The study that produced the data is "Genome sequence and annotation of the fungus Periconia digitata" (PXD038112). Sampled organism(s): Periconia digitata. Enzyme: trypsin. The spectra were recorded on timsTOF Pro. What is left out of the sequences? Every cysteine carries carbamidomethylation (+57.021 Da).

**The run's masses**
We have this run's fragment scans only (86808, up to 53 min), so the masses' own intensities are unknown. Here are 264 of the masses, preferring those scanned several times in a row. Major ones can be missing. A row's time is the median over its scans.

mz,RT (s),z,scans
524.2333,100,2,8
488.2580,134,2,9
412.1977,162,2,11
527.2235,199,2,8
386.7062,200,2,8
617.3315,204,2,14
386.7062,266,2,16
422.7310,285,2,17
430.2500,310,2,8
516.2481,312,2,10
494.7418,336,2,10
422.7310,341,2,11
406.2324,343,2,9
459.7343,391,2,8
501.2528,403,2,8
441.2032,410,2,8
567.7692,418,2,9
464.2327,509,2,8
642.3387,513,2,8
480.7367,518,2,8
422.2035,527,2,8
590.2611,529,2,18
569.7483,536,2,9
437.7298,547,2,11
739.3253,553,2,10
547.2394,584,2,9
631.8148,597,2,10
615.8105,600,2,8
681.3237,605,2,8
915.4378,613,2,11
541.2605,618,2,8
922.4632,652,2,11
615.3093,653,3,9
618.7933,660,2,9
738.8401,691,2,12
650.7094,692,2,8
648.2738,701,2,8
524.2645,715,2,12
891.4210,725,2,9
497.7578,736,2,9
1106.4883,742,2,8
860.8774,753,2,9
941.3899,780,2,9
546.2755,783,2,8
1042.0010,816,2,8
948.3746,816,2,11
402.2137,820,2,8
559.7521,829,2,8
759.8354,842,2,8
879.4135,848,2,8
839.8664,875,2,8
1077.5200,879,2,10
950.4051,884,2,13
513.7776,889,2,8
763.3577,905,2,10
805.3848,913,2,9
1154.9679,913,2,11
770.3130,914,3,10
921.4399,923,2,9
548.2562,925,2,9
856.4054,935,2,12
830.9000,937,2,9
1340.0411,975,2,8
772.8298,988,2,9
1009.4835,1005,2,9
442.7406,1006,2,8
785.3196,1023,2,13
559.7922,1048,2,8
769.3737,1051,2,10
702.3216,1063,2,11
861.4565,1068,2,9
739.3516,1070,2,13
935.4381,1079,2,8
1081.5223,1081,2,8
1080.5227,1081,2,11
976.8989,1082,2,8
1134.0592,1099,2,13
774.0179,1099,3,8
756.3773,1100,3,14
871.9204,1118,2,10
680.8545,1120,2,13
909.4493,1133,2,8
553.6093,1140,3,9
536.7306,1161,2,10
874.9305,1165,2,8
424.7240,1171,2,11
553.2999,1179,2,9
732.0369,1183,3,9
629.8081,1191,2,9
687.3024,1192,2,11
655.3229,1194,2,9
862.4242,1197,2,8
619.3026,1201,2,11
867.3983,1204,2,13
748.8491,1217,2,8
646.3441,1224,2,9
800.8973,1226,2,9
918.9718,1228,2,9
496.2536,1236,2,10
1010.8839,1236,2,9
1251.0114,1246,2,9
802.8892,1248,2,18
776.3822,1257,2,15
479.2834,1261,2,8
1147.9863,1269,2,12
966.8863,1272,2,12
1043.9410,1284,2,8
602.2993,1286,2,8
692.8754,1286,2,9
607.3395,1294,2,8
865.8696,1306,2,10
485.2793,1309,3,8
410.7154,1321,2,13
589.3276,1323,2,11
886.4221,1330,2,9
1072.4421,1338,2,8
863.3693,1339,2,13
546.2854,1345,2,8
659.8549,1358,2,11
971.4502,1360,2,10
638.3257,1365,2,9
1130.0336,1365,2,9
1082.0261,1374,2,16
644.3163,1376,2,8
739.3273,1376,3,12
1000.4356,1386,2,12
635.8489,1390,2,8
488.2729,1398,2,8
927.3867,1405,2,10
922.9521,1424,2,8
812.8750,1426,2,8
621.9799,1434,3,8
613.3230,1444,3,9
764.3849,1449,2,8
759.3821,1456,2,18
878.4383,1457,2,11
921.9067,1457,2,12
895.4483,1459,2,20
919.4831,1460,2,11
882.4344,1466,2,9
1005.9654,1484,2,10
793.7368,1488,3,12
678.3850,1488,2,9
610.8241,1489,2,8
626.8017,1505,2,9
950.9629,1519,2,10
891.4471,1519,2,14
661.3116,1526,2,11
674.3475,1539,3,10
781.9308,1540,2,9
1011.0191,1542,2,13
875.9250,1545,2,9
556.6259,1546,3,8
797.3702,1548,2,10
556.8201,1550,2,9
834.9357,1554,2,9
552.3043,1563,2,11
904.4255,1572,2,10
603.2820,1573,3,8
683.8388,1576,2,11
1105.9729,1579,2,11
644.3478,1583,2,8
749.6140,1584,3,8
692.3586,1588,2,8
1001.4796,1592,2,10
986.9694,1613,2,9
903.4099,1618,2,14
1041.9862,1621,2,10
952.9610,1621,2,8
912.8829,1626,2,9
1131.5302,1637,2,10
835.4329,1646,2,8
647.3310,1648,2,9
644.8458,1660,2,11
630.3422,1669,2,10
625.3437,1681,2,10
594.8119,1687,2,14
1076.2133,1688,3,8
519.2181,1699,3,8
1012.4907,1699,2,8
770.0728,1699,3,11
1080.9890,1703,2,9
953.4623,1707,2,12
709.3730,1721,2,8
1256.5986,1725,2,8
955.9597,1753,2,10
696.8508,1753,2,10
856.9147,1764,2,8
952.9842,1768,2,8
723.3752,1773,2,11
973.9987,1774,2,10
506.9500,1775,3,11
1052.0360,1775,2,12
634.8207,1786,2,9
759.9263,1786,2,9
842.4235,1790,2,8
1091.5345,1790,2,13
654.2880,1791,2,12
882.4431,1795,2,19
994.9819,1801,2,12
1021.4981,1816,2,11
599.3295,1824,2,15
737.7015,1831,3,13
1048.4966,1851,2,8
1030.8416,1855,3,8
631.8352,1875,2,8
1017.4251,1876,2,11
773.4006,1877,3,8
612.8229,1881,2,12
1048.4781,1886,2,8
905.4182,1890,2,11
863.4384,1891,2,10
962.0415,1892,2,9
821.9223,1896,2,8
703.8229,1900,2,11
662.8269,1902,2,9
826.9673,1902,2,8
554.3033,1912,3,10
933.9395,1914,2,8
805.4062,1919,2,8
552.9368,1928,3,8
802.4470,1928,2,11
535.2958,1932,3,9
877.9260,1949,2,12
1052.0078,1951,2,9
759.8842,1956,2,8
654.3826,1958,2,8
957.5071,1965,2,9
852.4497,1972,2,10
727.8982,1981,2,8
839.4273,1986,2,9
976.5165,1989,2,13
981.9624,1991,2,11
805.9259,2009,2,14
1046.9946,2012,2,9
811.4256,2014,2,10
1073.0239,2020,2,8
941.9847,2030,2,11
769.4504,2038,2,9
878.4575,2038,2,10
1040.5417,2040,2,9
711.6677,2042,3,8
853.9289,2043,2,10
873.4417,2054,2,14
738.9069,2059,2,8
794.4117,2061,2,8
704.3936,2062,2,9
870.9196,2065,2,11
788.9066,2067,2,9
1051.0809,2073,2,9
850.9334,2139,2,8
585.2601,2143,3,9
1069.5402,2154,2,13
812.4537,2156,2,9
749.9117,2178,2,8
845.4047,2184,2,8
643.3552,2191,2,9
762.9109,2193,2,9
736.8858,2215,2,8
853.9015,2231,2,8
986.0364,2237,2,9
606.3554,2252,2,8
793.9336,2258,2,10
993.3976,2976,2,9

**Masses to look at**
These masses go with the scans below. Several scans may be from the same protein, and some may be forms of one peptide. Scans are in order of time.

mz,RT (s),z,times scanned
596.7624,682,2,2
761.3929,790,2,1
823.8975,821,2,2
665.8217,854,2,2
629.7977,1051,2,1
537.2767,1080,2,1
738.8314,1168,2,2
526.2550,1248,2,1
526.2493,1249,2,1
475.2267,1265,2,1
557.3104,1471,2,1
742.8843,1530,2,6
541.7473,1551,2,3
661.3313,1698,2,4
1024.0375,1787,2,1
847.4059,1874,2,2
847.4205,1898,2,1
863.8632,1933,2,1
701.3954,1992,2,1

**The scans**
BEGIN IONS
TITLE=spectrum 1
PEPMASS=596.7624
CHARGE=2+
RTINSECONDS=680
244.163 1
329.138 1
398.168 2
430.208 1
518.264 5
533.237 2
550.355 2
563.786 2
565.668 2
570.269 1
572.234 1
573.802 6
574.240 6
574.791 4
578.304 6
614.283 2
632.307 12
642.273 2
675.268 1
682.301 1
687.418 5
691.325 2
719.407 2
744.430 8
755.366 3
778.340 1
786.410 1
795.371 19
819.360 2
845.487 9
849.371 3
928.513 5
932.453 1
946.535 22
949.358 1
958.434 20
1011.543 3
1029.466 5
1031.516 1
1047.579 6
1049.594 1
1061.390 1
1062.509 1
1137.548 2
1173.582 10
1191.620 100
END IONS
Peak annotations:
  398.168 b3
  518.264 y5
  632.307 y6
  675.268 b5
  778.340 y7-NH3
  795.371 y7
  958.434 y8
  1029.466 y9
Interpretation: YAYYNASGQR, probability 99%
Protein: C3H1-type domain-containing protein (PDIGIT_LOCUS3942, A0A9W4U9M1)

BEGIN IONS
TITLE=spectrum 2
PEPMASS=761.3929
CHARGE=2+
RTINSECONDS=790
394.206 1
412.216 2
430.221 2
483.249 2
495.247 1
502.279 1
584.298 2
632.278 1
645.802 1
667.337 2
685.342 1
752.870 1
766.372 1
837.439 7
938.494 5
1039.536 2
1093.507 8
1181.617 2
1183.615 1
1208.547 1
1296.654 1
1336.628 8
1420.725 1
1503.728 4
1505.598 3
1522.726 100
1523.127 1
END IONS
Peak annotations: -
Interpretation: no peptide assigned

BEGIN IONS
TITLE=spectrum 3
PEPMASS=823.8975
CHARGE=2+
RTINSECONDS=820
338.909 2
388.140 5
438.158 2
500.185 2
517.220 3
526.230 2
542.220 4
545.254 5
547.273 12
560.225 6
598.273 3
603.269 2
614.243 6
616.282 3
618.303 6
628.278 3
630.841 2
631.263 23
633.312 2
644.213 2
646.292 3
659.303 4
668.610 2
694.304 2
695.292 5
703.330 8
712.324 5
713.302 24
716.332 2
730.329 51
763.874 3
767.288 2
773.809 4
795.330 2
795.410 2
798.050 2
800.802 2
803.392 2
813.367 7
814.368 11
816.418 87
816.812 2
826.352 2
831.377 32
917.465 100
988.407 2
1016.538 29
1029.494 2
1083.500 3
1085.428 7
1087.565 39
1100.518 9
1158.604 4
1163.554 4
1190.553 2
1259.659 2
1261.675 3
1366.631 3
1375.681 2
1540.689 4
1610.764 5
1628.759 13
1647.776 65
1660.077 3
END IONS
Peak annotations:
  388.140 b4
  542.220 b6-H2O
  547.273 y5
  560.225 b6
  603.269 a7
  614.243 b7-NH3
  631.263 b7
  712.324 b8-H2O
  713.302 b8-NH3
  730.329 b8
  813.367 b9-H2O
  814.368 b9-NH3
  816.418 y8
  831.377 b9
  917.465 y9
  1016.538 y10
  1029.494 b11
  1083.500 b12-NH3
  1087.565 y11
  1100.518 b12
  1158.604 y12
  1259.659 y13
Interpretation: NASDTAAVTPTAPSTSR, probability 99%
Protein: DUF803-domain-containing protein (PDIGIT_LOCUS6273, A0A9W4UC04)

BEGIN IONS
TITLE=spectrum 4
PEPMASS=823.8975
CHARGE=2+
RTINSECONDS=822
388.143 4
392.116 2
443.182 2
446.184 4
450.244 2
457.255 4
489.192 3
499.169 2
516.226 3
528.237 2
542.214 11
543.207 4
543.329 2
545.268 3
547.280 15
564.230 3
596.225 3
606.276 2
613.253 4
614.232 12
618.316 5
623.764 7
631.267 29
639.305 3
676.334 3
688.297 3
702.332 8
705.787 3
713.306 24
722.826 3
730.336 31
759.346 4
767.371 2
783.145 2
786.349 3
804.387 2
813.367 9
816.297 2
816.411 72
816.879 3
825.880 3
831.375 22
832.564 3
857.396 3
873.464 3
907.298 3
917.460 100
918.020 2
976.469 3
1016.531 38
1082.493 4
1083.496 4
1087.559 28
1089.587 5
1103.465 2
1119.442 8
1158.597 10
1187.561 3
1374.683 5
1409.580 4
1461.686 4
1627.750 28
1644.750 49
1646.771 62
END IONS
Same precursor as scan 3 and at about the same time. Recurring here: that scan's b8, b9, y5, y8, y9, y10, y11 and y12.
Peak annotations:
  388.143 b4
  489.192 b5
  542.214 b6-H2O
  543.207 b6-NH3
  547.280 y5
  613.253 b7-H2O
  614.232 b7-NH3
  618.316 y6
  631.267 b7
  702.332 y7-NH3
  713.306 b8-NH3
  730.336 b8
  813.367 b9-H2O
  816.411 y8
  831.375 b9
  917.460 y9
  1016.531 y10
  1082.493 b12-H2O
  1083.496 b12-NH3
  1087.559 y11
  1158.597 y12
  1374.683 y14
  1461.686 y15
Interpretation: NASDTAAVTPTAPSTSR, probability 99%
Protein: DUF803-domain-containing protein (PDIGIT_LOCUS6273, A0A9W4UC04)

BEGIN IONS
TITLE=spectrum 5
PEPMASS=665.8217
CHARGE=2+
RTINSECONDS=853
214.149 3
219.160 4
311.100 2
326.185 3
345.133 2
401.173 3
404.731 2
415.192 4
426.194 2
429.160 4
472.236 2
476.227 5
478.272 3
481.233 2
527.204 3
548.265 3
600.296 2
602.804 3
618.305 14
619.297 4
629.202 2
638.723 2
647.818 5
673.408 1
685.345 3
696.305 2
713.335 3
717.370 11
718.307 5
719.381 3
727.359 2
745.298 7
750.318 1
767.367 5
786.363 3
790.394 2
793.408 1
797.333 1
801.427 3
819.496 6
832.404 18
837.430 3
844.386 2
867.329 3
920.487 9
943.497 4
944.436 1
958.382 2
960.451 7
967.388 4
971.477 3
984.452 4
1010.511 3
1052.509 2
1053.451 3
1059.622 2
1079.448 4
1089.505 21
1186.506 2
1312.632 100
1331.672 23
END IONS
Peak annotations:
  214.149 a2
  476.227 y4
  481.233 b4-H2O
  600.296 y6-H2O
  618.305 y6
  685.345 a6
  696.305 b6-NH3
  713.335 b6
  717.370 y7
  767.367 b7-NH3
  832.404 y8
  960.451 y9
  984.452 b9
  1089.505 y10
Interpretation: QLEQDVAAEEAK, probability 99%
Protein: CBF1-interacting co-repressor CIR N-terminal domain-containing protein (PDIGIT_LOCUS518, A0A9W4XD94)

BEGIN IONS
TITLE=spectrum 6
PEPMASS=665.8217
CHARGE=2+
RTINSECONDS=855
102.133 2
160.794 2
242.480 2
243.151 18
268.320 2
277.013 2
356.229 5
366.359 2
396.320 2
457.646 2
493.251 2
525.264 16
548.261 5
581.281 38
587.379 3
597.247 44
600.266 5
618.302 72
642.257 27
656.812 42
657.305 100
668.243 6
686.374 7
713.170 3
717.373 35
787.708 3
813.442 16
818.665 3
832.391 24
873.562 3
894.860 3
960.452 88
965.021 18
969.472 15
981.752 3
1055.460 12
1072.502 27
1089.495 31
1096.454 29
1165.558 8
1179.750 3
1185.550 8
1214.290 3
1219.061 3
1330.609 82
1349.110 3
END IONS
The same precursor as scan 5 and at about the same time. The peaks in common include scan 5's y6, y7, y8, y9 and y10.
Peak annotations:
  597.247 b5-NH3
  618.302 y6
  656.812 prec-H2O^2+
  657.305 prec-NH3^2+
  717.373 y7
  832.391 y8
  960.452 y9
  1089.495 y10
  1096.454 b10-NH3
  1185.550 y11-NH3
Interpretation: QLEQDVAAEEAK, probability 90%
Protein: CBF1-interacting co-repressor CIR N-terminal domain-containing protein (PDIGIT_LOCUS518, A0A9W4XD94)

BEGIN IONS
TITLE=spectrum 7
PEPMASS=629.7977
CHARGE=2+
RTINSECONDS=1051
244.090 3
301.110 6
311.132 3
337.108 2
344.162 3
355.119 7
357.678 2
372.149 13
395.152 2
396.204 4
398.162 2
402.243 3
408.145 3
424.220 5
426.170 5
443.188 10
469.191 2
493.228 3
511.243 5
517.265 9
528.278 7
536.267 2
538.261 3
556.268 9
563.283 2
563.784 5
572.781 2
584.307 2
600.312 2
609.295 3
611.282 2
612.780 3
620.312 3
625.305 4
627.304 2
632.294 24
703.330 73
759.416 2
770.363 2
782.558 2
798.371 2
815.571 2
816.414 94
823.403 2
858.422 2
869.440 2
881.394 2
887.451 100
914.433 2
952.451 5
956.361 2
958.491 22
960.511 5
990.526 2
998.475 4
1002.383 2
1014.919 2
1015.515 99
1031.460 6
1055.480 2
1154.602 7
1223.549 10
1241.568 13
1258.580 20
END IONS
Peak annotations:
  244.090 b2
  301.110 b3
  355.119 b4-NH3
  372.149 b4
  402.243 y3
  443.188 b5
  517.265 y4
  538.261 b6-H2O
  556.268 b6
  563.283 y11-H2O^2+
  609.295 b7-H2O
  627.304 b7
  632.294 y5
  703.330 y6
  816.414 y7
  869.440 y8-H2O
  887.451 y8
  958.491 y9
  998.475 y10-NH3
  1015.515 y10
Interpretation: DQGAALADDNIR, probability 99%
Protein: DUF803-domain-containing protein (PDIGIT_LOCUS6273, A0A9W4UC04)

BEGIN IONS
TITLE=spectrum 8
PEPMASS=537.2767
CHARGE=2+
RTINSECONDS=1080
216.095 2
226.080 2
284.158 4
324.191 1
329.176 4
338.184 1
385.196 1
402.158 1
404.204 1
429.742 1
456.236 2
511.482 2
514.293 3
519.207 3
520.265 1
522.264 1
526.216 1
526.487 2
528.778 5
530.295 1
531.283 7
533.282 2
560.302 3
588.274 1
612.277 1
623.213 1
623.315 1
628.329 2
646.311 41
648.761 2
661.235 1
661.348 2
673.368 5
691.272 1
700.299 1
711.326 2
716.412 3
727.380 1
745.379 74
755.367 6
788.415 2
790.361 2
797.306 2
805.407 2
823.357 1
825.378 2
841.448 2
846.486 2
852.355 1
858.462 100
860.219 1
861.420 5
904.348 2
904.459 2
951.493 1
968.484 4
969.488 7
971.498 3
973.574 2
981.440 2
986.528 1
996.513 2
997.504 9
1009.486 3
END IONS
Peak annotations:
  216.095 b2
  329.176 b3
  429.742 y7^2+
  528.778 prec-NH3^2+
  531.283 y4
  646.311 y5
  727.380 y6-H2O
  745.379 y6
  841.448 y7-NH3
  858.462 y7
  969.488 y8-NH3
  986.528 y8
Interpretation: SQIVDQLDR, probability 75%; or something unlisted, probability 25%
Protein: Nnf1-domain-containing protein (PDIGIT_LOCUS8833, A0A9W4XL95), if the peptide is right

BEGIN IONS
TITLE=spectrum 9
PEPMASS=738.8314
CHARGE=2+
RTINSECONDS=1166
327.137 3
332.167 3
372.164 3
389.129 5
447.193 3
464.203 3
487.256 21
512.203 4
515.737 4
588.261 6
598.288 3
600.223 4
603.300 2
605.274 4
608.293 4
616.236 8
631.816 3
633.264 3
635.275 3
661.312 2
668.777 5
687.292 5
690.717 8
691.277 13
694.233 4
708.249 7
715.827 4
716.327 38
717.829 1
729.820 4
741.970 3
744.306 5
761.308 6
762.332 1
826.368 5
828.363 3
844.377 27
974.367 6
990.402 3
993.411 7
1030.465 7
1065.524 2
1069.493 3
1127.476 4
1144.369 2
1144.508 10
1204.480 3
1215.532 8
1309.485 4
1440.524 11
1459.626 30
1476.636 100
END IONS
Peak annotations:
  372.164 int ANW
  447.193 b4
  487.256 y4
  515.737 y9^2+
  616.236 b5-NH3
  633.264 b5
  716.327 y7
  729.820 prec-H2O^2+
  744.306 b6-NH3
  826.368 y8-H2O
  844.377 y8
  990.402 b9
  1030.465 y9
  1127.476 y10-NH3
  1144.508 y10
  1215.532 y11
Interpretation: NFANWQGGDPNTR, probability 99%
Protein: Tyrosinase copper-binding domain-containing protein (PDIGIT_LOCUS2998, A0A9W4U7S0)

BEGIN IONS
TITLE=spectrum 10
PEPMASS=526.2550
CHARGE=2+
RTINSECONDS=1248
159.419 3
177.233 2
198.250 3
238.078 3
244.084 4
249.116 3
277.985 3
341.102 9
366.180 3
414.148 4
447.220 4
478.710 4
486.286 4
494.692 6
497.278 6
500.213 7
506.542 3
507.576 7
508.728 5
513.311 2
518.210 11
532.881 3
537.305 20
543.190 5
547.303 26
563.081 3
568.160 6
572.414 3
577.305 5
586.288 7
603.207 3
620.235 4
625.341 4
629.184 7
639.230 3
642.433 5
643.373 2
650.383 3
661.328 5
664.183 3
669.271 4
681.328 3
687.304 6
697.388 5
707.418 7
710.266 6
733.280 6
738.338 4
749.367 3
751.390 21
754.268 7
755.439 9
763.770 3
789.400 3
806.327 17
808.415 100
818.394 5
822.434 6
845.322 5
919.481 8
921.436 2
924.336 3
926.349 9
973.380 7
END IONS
Peak annotations:
  547.303 y5
  603.207 b6-NH3
  620.235 b6
  751.390 y7
  808.415 y8
Interpretation: DQGGFDLATK, probability 90%
Protein: Uncharacterized protein (PDIGIT_LOCUS7772, A0A9W4UGZ0)

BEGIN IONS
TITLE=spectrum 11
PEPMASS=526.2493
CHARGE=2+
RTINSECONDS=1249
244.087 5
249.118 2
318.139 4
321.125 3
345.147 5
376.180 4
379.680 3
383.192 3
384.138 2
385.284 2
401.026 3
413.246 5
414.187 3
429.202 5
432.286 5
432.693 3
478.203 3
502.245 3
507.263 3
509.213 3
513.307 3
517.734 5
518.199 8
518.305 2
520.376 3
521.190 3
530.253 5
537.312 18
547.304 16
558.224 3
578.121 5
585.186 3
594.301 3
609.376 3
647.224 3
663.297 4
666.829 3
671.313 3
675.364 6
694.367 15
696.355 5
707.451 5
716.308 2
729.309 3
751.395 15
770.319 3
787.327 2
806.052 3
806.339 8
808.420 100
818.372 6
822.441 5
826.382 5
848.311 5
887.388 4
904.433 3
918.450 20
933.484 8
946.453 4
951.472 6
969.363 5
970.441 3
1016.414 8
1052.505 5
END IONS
The same precursor as scan 10 and at about the same time. Recurring here: scan 10's y5, y7 and y8.
Peak annotations:
  432.286 y4
  517.734 prec-NH3^2+
  547.304 y5
  694.367 y6
  751.395 y7
  787.327 b8-NH3
  808.420 y8
  887.388 b9-H2O
  918.450 y9-H2O
Interpretation: DQGGFDLATK, probability 99%
Protein: Uncharacterized protein (PDIGIT_LOCUS7772, A0A9W4UGZ0)

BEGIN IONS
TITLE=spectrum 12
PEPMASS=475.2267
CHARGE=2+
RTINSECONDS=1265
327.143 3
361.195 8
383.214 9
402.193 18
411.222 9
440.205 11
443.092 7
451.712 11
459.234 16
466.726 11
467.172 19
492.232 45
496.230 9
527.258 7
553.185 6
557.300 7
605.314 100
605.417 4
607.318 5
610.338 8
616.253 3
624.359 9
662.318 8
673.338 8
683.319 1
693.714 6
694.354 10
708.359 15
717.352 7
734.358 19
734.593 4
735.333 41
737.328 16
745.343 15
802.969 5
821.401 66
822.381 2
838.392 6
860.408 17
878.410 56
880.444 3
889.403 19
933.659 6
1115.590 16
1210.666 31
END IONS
Peak annotations:
  361.195 y2
  402.193 y6-H2O^2+
  440.205 b5-H2O
  492.232 y3
  605.314 y4
  734.358 y5
  821.401 y6
  860.408 y7-H2O
  878.410 y7
Interpretation: AGSELMWR, probability 99%
Protein: Uncharacterized protein (PDIGIT_LOCUS7772, A0A9W4UGZ0)

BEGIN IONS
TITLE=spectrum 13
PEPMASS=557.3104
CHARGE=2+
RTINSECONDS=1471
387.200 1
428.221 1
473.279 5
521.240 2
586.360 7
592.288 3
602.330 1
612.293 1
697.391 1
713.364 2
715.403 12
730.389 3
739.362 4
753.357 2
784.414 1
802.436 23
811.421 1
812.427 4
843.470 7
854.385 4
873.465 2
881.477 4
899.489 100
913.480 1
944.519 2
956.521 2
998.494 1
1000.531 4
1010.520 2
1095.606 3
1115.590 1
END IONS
Peak annotations:
  473.279 y4
  586.360 y5
  612.293 int PSELNA
  697.391 y6-H2O
  715.403 y6
  784.414 y7-H2O
  802.436 y7
  881.477 y8-H2O
  899.489 y8
  1000.531 y9
Interpretation: LTPSELNALR, probability 99%
Protein: C3H1-type domain-containing protein (PDIGIT_LOCUS3942, A0A9W4U9M1)

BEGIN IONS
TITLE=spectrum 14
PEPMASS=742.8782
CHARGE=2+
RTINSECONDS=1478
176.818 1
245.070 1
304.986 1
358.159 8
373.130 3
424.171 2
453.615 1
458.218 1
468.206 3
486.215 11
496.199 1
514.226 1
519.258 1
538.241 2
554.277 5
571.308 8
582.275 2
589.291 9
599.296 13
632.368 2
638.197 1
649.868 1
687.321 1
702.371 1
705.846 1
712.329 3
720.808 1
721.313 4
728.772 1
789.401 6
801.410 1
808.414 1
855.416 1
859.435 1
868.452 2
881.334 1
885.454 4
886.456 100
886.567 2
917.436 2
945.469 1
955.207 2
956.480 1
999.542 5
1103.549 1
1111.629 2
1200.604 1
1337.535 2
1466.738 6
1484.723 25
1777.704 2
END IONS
Peak annotations:
  358.159 b3
  373.130 int DEQ
  458.218 a4
  468.206 b4-H2O
  486.215 b4
  571.308 a5
  582.275 b5-NH3
  589.291 y5
  599.296 b5
  702.371 y6
  789.401 y7
  868.452 y8-H2O
  886.456 y8
  999.542 y9
Interpretation: LDEQLPSIEQNAK, probability 99%
Protein: C3H1-type domain-containing protein (PDIGIT_LOCUS3942, A0A9W4U9M1)

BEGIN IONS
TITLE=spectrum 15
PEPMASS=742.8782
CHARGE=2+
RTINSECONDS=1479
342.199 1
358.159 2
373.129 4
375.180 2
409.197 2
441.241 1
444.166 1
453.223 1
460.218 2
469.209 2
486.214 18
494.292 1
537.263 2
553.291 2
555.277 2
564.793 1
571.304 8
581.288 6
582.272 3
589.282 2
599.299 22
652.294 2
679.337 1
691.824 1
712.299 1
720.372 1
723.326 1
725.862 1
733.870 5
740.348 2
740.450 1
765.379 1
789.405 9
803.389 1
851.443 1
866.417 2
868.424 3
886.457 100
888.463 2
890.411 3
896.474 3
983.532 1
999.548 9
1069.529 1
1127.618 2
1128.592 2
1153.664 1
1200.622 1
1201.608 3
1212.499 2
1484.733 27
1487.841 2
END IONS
Same precursor as scan 14 and at about the same time. The peaks in common include that scan's b3, b4, b5, y5, y7, y8 and y9.
Peak annotations:
  358.159 b3
  486.214 b4
  555.277 int PSIEQ
  571.304 a5
  581.288 b5-H2O
  582.272 b5-NH3
  589.282 y5
  599.299 b5
  679.337 b6-NH3
  733.870 prec-H2O^2+
  765.379 b7-H2O
  789.405 y7
  886.457 y8
  896.474 b8
  999.548 y9
  1127.618 y10
Interpretation: LDEQLPSIEQNAK, probability 90%
Protein: C3H1-type domain-containing protein (PDIGIT_LOCUS3942, A0A9W4U9M1)

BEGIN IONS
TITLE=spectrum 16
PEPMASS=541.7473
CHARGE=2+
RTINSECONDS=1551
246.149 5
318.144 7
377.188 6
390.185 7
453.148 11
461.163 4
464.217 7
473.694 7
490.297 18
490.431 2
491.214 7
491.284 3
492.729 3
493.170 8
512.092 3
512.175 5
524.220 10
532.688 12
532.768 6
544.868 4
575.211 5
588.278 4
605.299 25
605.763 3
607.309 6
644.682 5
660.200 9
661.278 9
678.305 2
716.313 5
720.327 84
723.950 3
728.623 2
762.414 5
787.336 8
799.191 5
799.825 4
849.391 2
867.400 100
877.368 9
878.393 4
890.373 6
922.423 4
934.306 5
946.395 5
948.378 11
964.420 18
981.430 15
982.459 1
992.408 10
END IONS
Peak annotations:
  461.163 b4-NH3
  491.214 int FDDI
  575.211 b5-H2O
  588.278 y5-NH3
  605.299 y5
  720.327 y6
  849.391 y7-H2O
  867.400 y7
  890.373 b8-H2O
  964.420 y8-NH3
  981.430 y8
Interpretation: TNFDDIMAR, probability 99%
Protein: Nnf1-domain-containing protein (PDIGIT_LOCUS8833, A0A9W4XL95)

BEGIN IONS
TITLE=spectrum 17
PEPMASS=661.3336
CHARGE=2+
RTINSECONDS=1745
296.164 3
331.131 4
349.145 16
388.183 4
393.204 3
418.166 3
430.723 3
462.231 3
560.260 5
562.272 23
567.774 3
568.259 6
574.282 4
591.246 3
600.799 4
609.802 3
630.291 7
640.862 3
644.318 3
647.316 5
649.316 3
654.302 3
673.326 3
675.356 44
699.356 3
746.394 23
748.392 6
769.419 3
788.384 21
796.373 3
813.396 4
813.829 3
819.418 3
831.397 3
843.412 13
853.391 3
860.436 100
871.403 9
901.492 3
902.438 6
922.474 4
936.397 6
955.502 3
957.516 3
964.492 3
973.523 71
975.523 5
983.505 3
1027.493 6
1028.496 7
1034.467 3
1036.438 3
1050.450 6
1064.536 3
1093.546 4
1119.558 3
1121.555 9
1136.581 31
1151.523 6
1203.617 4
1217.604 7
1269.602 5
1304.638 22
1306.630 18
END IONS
Peak annotations:
  349.145 b3
  430.723 y7^2+
  462.231 b4
  562.272 y4
  630.291 b6-NH3
  647.316 b6
  675.356 y5
  746.394 y6
  843.412 y7-NH3
  860.436 y7
  973.523 y8
  1034.467 b9
  1119.558 y9-NH3
  1136.581 y9
Interpretation: NAYLNAINCLR, probability 99%
Protein: Tyrosinase copper-binding domain-containing protein (PDIGIT_LOCUS2998, A0A9W4U7S0)

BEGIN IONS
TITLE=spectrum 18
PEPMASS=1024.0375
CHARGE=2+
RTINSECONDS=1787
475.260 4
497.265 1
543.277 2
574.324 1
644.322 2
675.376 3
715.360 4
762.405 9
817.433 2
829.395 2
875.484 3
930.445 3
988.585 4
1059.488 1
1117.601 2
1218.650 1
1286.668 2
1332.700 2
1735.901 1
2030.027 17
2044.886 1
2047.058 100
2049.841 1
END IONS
Peak annotations:
  475.260 y4
  543.277 b5
  574.324 y5
  644.322 b6
  675.376 y6
  715.360 b7
  762.405 y7
  829.395 b8
  875.484 y8
  930.445 b9
  988.585 y9
  1059.488 b10
  1117.601 y10
  1218.650 y11
  1332.700 y12
  2047.058 prec
Interpretation: LAETQTANTELLSTVTAQR, probability 99%
Protein: Nnf1-domain-containing protein (PDIGIT_LOCUS8833, A0A9W4XL95)

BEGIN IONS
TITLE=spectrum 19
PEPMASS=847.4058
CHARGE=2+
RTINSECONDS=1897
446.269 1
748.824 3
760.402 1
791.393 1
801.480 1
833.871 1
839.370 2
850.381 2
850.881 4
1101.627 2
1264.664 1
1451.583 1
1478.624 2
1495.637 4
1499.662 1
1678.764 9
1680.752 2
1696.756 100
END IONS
Peak annotations:
  446.269 y4
  801.480 y7
Interpretation: WDEYGNQELLTAVR, probability 60%; or something unlisted, probability 40%
Protein: C3H1-type domain-containing protein (PDIGIT_LOCUS3942, A0A9W4U9M1), if the peptide is right

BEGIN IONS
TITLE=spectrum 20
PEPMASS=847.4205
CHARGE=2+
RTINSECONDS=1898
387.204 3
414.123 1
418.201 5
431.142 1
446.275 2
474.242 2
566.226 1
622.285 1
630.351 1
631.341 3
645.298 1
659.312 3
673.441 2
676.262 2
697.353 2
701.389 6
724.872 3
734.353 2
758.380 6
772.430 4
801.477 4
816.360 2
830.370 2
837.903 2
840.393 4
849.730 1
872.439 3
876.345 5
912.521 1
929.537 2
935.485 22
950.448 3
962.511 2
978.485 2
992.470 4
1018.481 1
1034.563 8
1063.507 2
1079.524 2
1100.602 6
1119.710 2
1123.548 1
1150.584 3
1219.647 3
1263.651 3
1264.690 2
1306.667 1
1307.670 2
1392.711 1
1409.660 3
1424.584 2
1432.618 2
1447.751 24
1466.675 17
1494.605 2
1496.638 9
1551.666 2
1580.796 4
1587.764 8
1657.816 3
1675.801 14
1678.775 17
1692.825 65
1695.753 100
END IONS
Peak annotations:
  446.275 y4
  801.477 y7
  912.521 y8-NH3
  929.537 y8
  1100.602 y10
  1263.651 y11
  1392.711 y12
Interpretation: WDEYGNQELLTAVR, probability 90%
Protein: C3H1-type domain-containing protein (PDIGIT_LOCUS3942, A0A9W4U9M1)

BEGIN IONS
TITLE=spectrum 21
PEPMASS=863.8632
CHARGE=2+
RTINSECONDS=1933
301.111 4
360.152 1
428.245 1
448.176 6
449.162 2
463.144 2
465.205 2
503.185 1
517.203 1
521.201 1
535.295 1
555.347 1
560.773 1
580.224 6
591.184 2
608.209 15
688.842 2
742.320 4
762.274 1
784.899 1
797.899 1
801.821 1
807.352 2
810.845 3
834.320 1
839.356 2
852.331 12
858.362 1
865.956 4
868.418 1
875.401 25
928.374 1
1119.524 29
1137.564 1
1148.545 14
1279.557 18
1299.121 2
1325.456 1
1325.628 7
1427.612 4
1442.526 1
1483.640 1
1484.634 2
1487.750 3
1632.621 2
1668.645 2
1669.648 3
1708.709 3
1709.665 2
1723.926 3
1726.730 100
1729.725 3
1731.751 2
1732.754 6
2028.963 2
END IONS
Peak annotations:
  301.111 b3
  360.152 int FPD
  448.176 b4
  591.184 b5-NH3
  608.209 b5
  742.320 y12^2+
  834.320 b7-H2O
  852.331 b7
  858.362 y7-NH3
  875.401 y7
  1119.524 y9
  1279.557 y10
  1483.640 y12
  1484.634 y12 13C
  1726.730 prec
Interpretation: DQGFCPFPDTCNLR, probability 90%
Protein: C3H1-type domain-containing protein (PDIGIT_LOCUS3942, A0A9W4U9M1)

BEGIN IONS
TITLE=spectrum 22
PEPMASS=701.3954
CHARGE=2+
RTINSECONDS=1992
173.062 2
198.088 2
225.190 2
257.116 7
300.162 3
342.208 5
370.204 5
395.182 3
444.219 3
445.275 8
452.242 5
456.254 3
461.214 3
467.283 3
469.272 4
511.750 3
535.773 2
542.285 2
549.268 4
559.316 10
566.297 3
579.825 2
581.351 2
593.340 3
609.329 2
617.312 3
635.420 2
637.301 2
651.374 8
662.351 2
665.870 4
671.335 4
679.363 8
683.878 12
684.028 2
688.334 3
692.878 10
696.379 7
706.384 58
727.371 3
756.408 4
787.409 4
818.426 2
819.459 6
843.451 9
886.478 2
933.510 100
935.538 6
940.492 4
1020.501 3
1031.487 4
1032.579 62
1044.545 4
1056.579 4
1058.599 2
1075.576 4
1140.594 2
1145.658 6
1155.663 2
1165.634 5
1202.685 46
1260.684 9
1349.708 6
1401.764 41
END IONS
Peak annotations:
  370.204 b4
  445.275 y4
  452.242 b5-NH3
  461.214 int FNQA
  469.272 b5
  542.285 y5-NH3
  559.316 y5
  566.297 b6-NH3
  593.340 y11-NH3^2+
  665.870 y12^2+
  679.363 b7-NH3
  692.878 prec-NH3^2+
  706.384 y6
  819.459 y7
  933.510 y8
  940.492 b9-NH3
  1032.579 y9
  1145.658 y10
  1202.685 y11
Interpretation: AQGLVNIFNQAVK, probability 99%
Protein: Nnf1-domain-containing protein (PDIGIT_LOCUS8833, A0A9W4XL95)

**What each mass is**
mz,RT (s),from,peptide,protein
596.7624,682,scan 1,YAYYNASGQR,C3H1-type domain-containing protein (A0A9W4U9M1)
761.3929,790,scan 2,no label,-
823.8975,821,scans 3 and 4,NASDTAAVTPTAPSTSR,DUF803-domain-containing protein (A0A9W4UC04)
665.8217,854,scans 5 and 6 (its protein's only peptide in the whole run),QLEQDVAAEEAK,CBF1-interacting co-repressor CIR N-terminal domain-containing protein (A0A9W4XD94) (rests on one peptide)
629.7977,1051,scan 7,DQGAALADDNIR,DUF803-domain-containing protein (A0A9W4UC04)
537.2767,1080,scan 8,SQIVDQLDR (uncertain),"Nnf1-domain-containing protein (A0A9W4XL95), if the peptide is right"
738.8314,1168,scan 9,NFANWQGGDPNTR,Tyrosinase copper-binding domain-containing protein (A0A9W4U7S0)
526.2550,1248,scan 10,DQGGFDLATK,Uncharacterized protein (A0A9W4UGZ0)
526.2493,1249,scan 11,DQGGFDLATK,Uncharacterized protein (A0A9W4UGZ0)
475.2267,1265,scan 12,AGSELMWR,Uncharacterized protein (A0A9W4UGZ0)
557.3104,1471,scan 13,LTPSELNALR,C3H1-type domain-containing protein (A0A9W4U9M1)
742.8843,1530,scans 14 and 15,LDEQLPSIEQNAK,C3H1-type domain-containing protein (A0A9W4U9M1)
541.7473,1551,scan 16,TNFDDIMAR,Nnf1-domain-containing protein (A0A9W4XL95)
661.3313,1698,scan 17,NAYLNAINCLR,Tyrosinase copper-binding domain-containing protein (A0A9W4U7S0)
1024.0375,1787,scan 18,LAETQTANTELLSTVTAQR,Nnf1-domain-containing protein (A0A9W4XL95)
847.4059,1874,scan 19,WDEYGNQELLTAVR (uncertain),"C3H1-type domain-containing protein (A0A9W4U9M1), if the peptide is right"
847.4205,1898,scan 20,WDEYGNQELLTAVR,C3H1-type domain-containing protein (A0A9W4U9M1)
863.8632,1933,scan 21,DQGFCPFPDTCNLR,C3H1-type domain-containing protein (A0A9W4U9M1)
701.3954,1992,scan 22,AQGLVNIFNQAVK,Nnf1-domain-containing protein (A0A9W4XL95)

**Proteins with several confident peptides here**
- Scans 1, 13, 14, 15, 20 and 21: 5 peptides of C3H1-type domain-containing protein (PDIGIT_LOCUS3942, A0A9W4U9M1). These scans cover residues 379-401, 440-449, 478-491 and 504-517 of its 519 residues. Scan 19 may belong here too.
- Scans 3, 4 and 7: 2 peptides of DUF803-domain-containing protein (PDIGIT_LOCUS6273, A0A9W4UC04). These scans cover residues 579-595 and 647-658 of its 754 residues.
- Scans 9 and 17: 2 peptides of Tyrosinase copper-binding domain-containing protein (PDIGIT_LOCUS2998, A0A9W4U7S0). These scans cover residues 117-127 and 314-326 of its 374 residues.
- Scans 10, 11 and 12: 2 peptides of Uncharacterized protein (PDIGIT_LOCUS7772, A0A9W4UGZ0). These scans cover residues 242-251 and 255-262 of its 716 residues.
- Scans 16, 18 and 22: 3 peptides of Nnf1-domain-containing protein (PDIGIT_LOCUS8833, A0A9W4XL95). These scans cover residues 25-37, 80-88 and 155-173 of its 218 residues. Scan 8 may belong here too.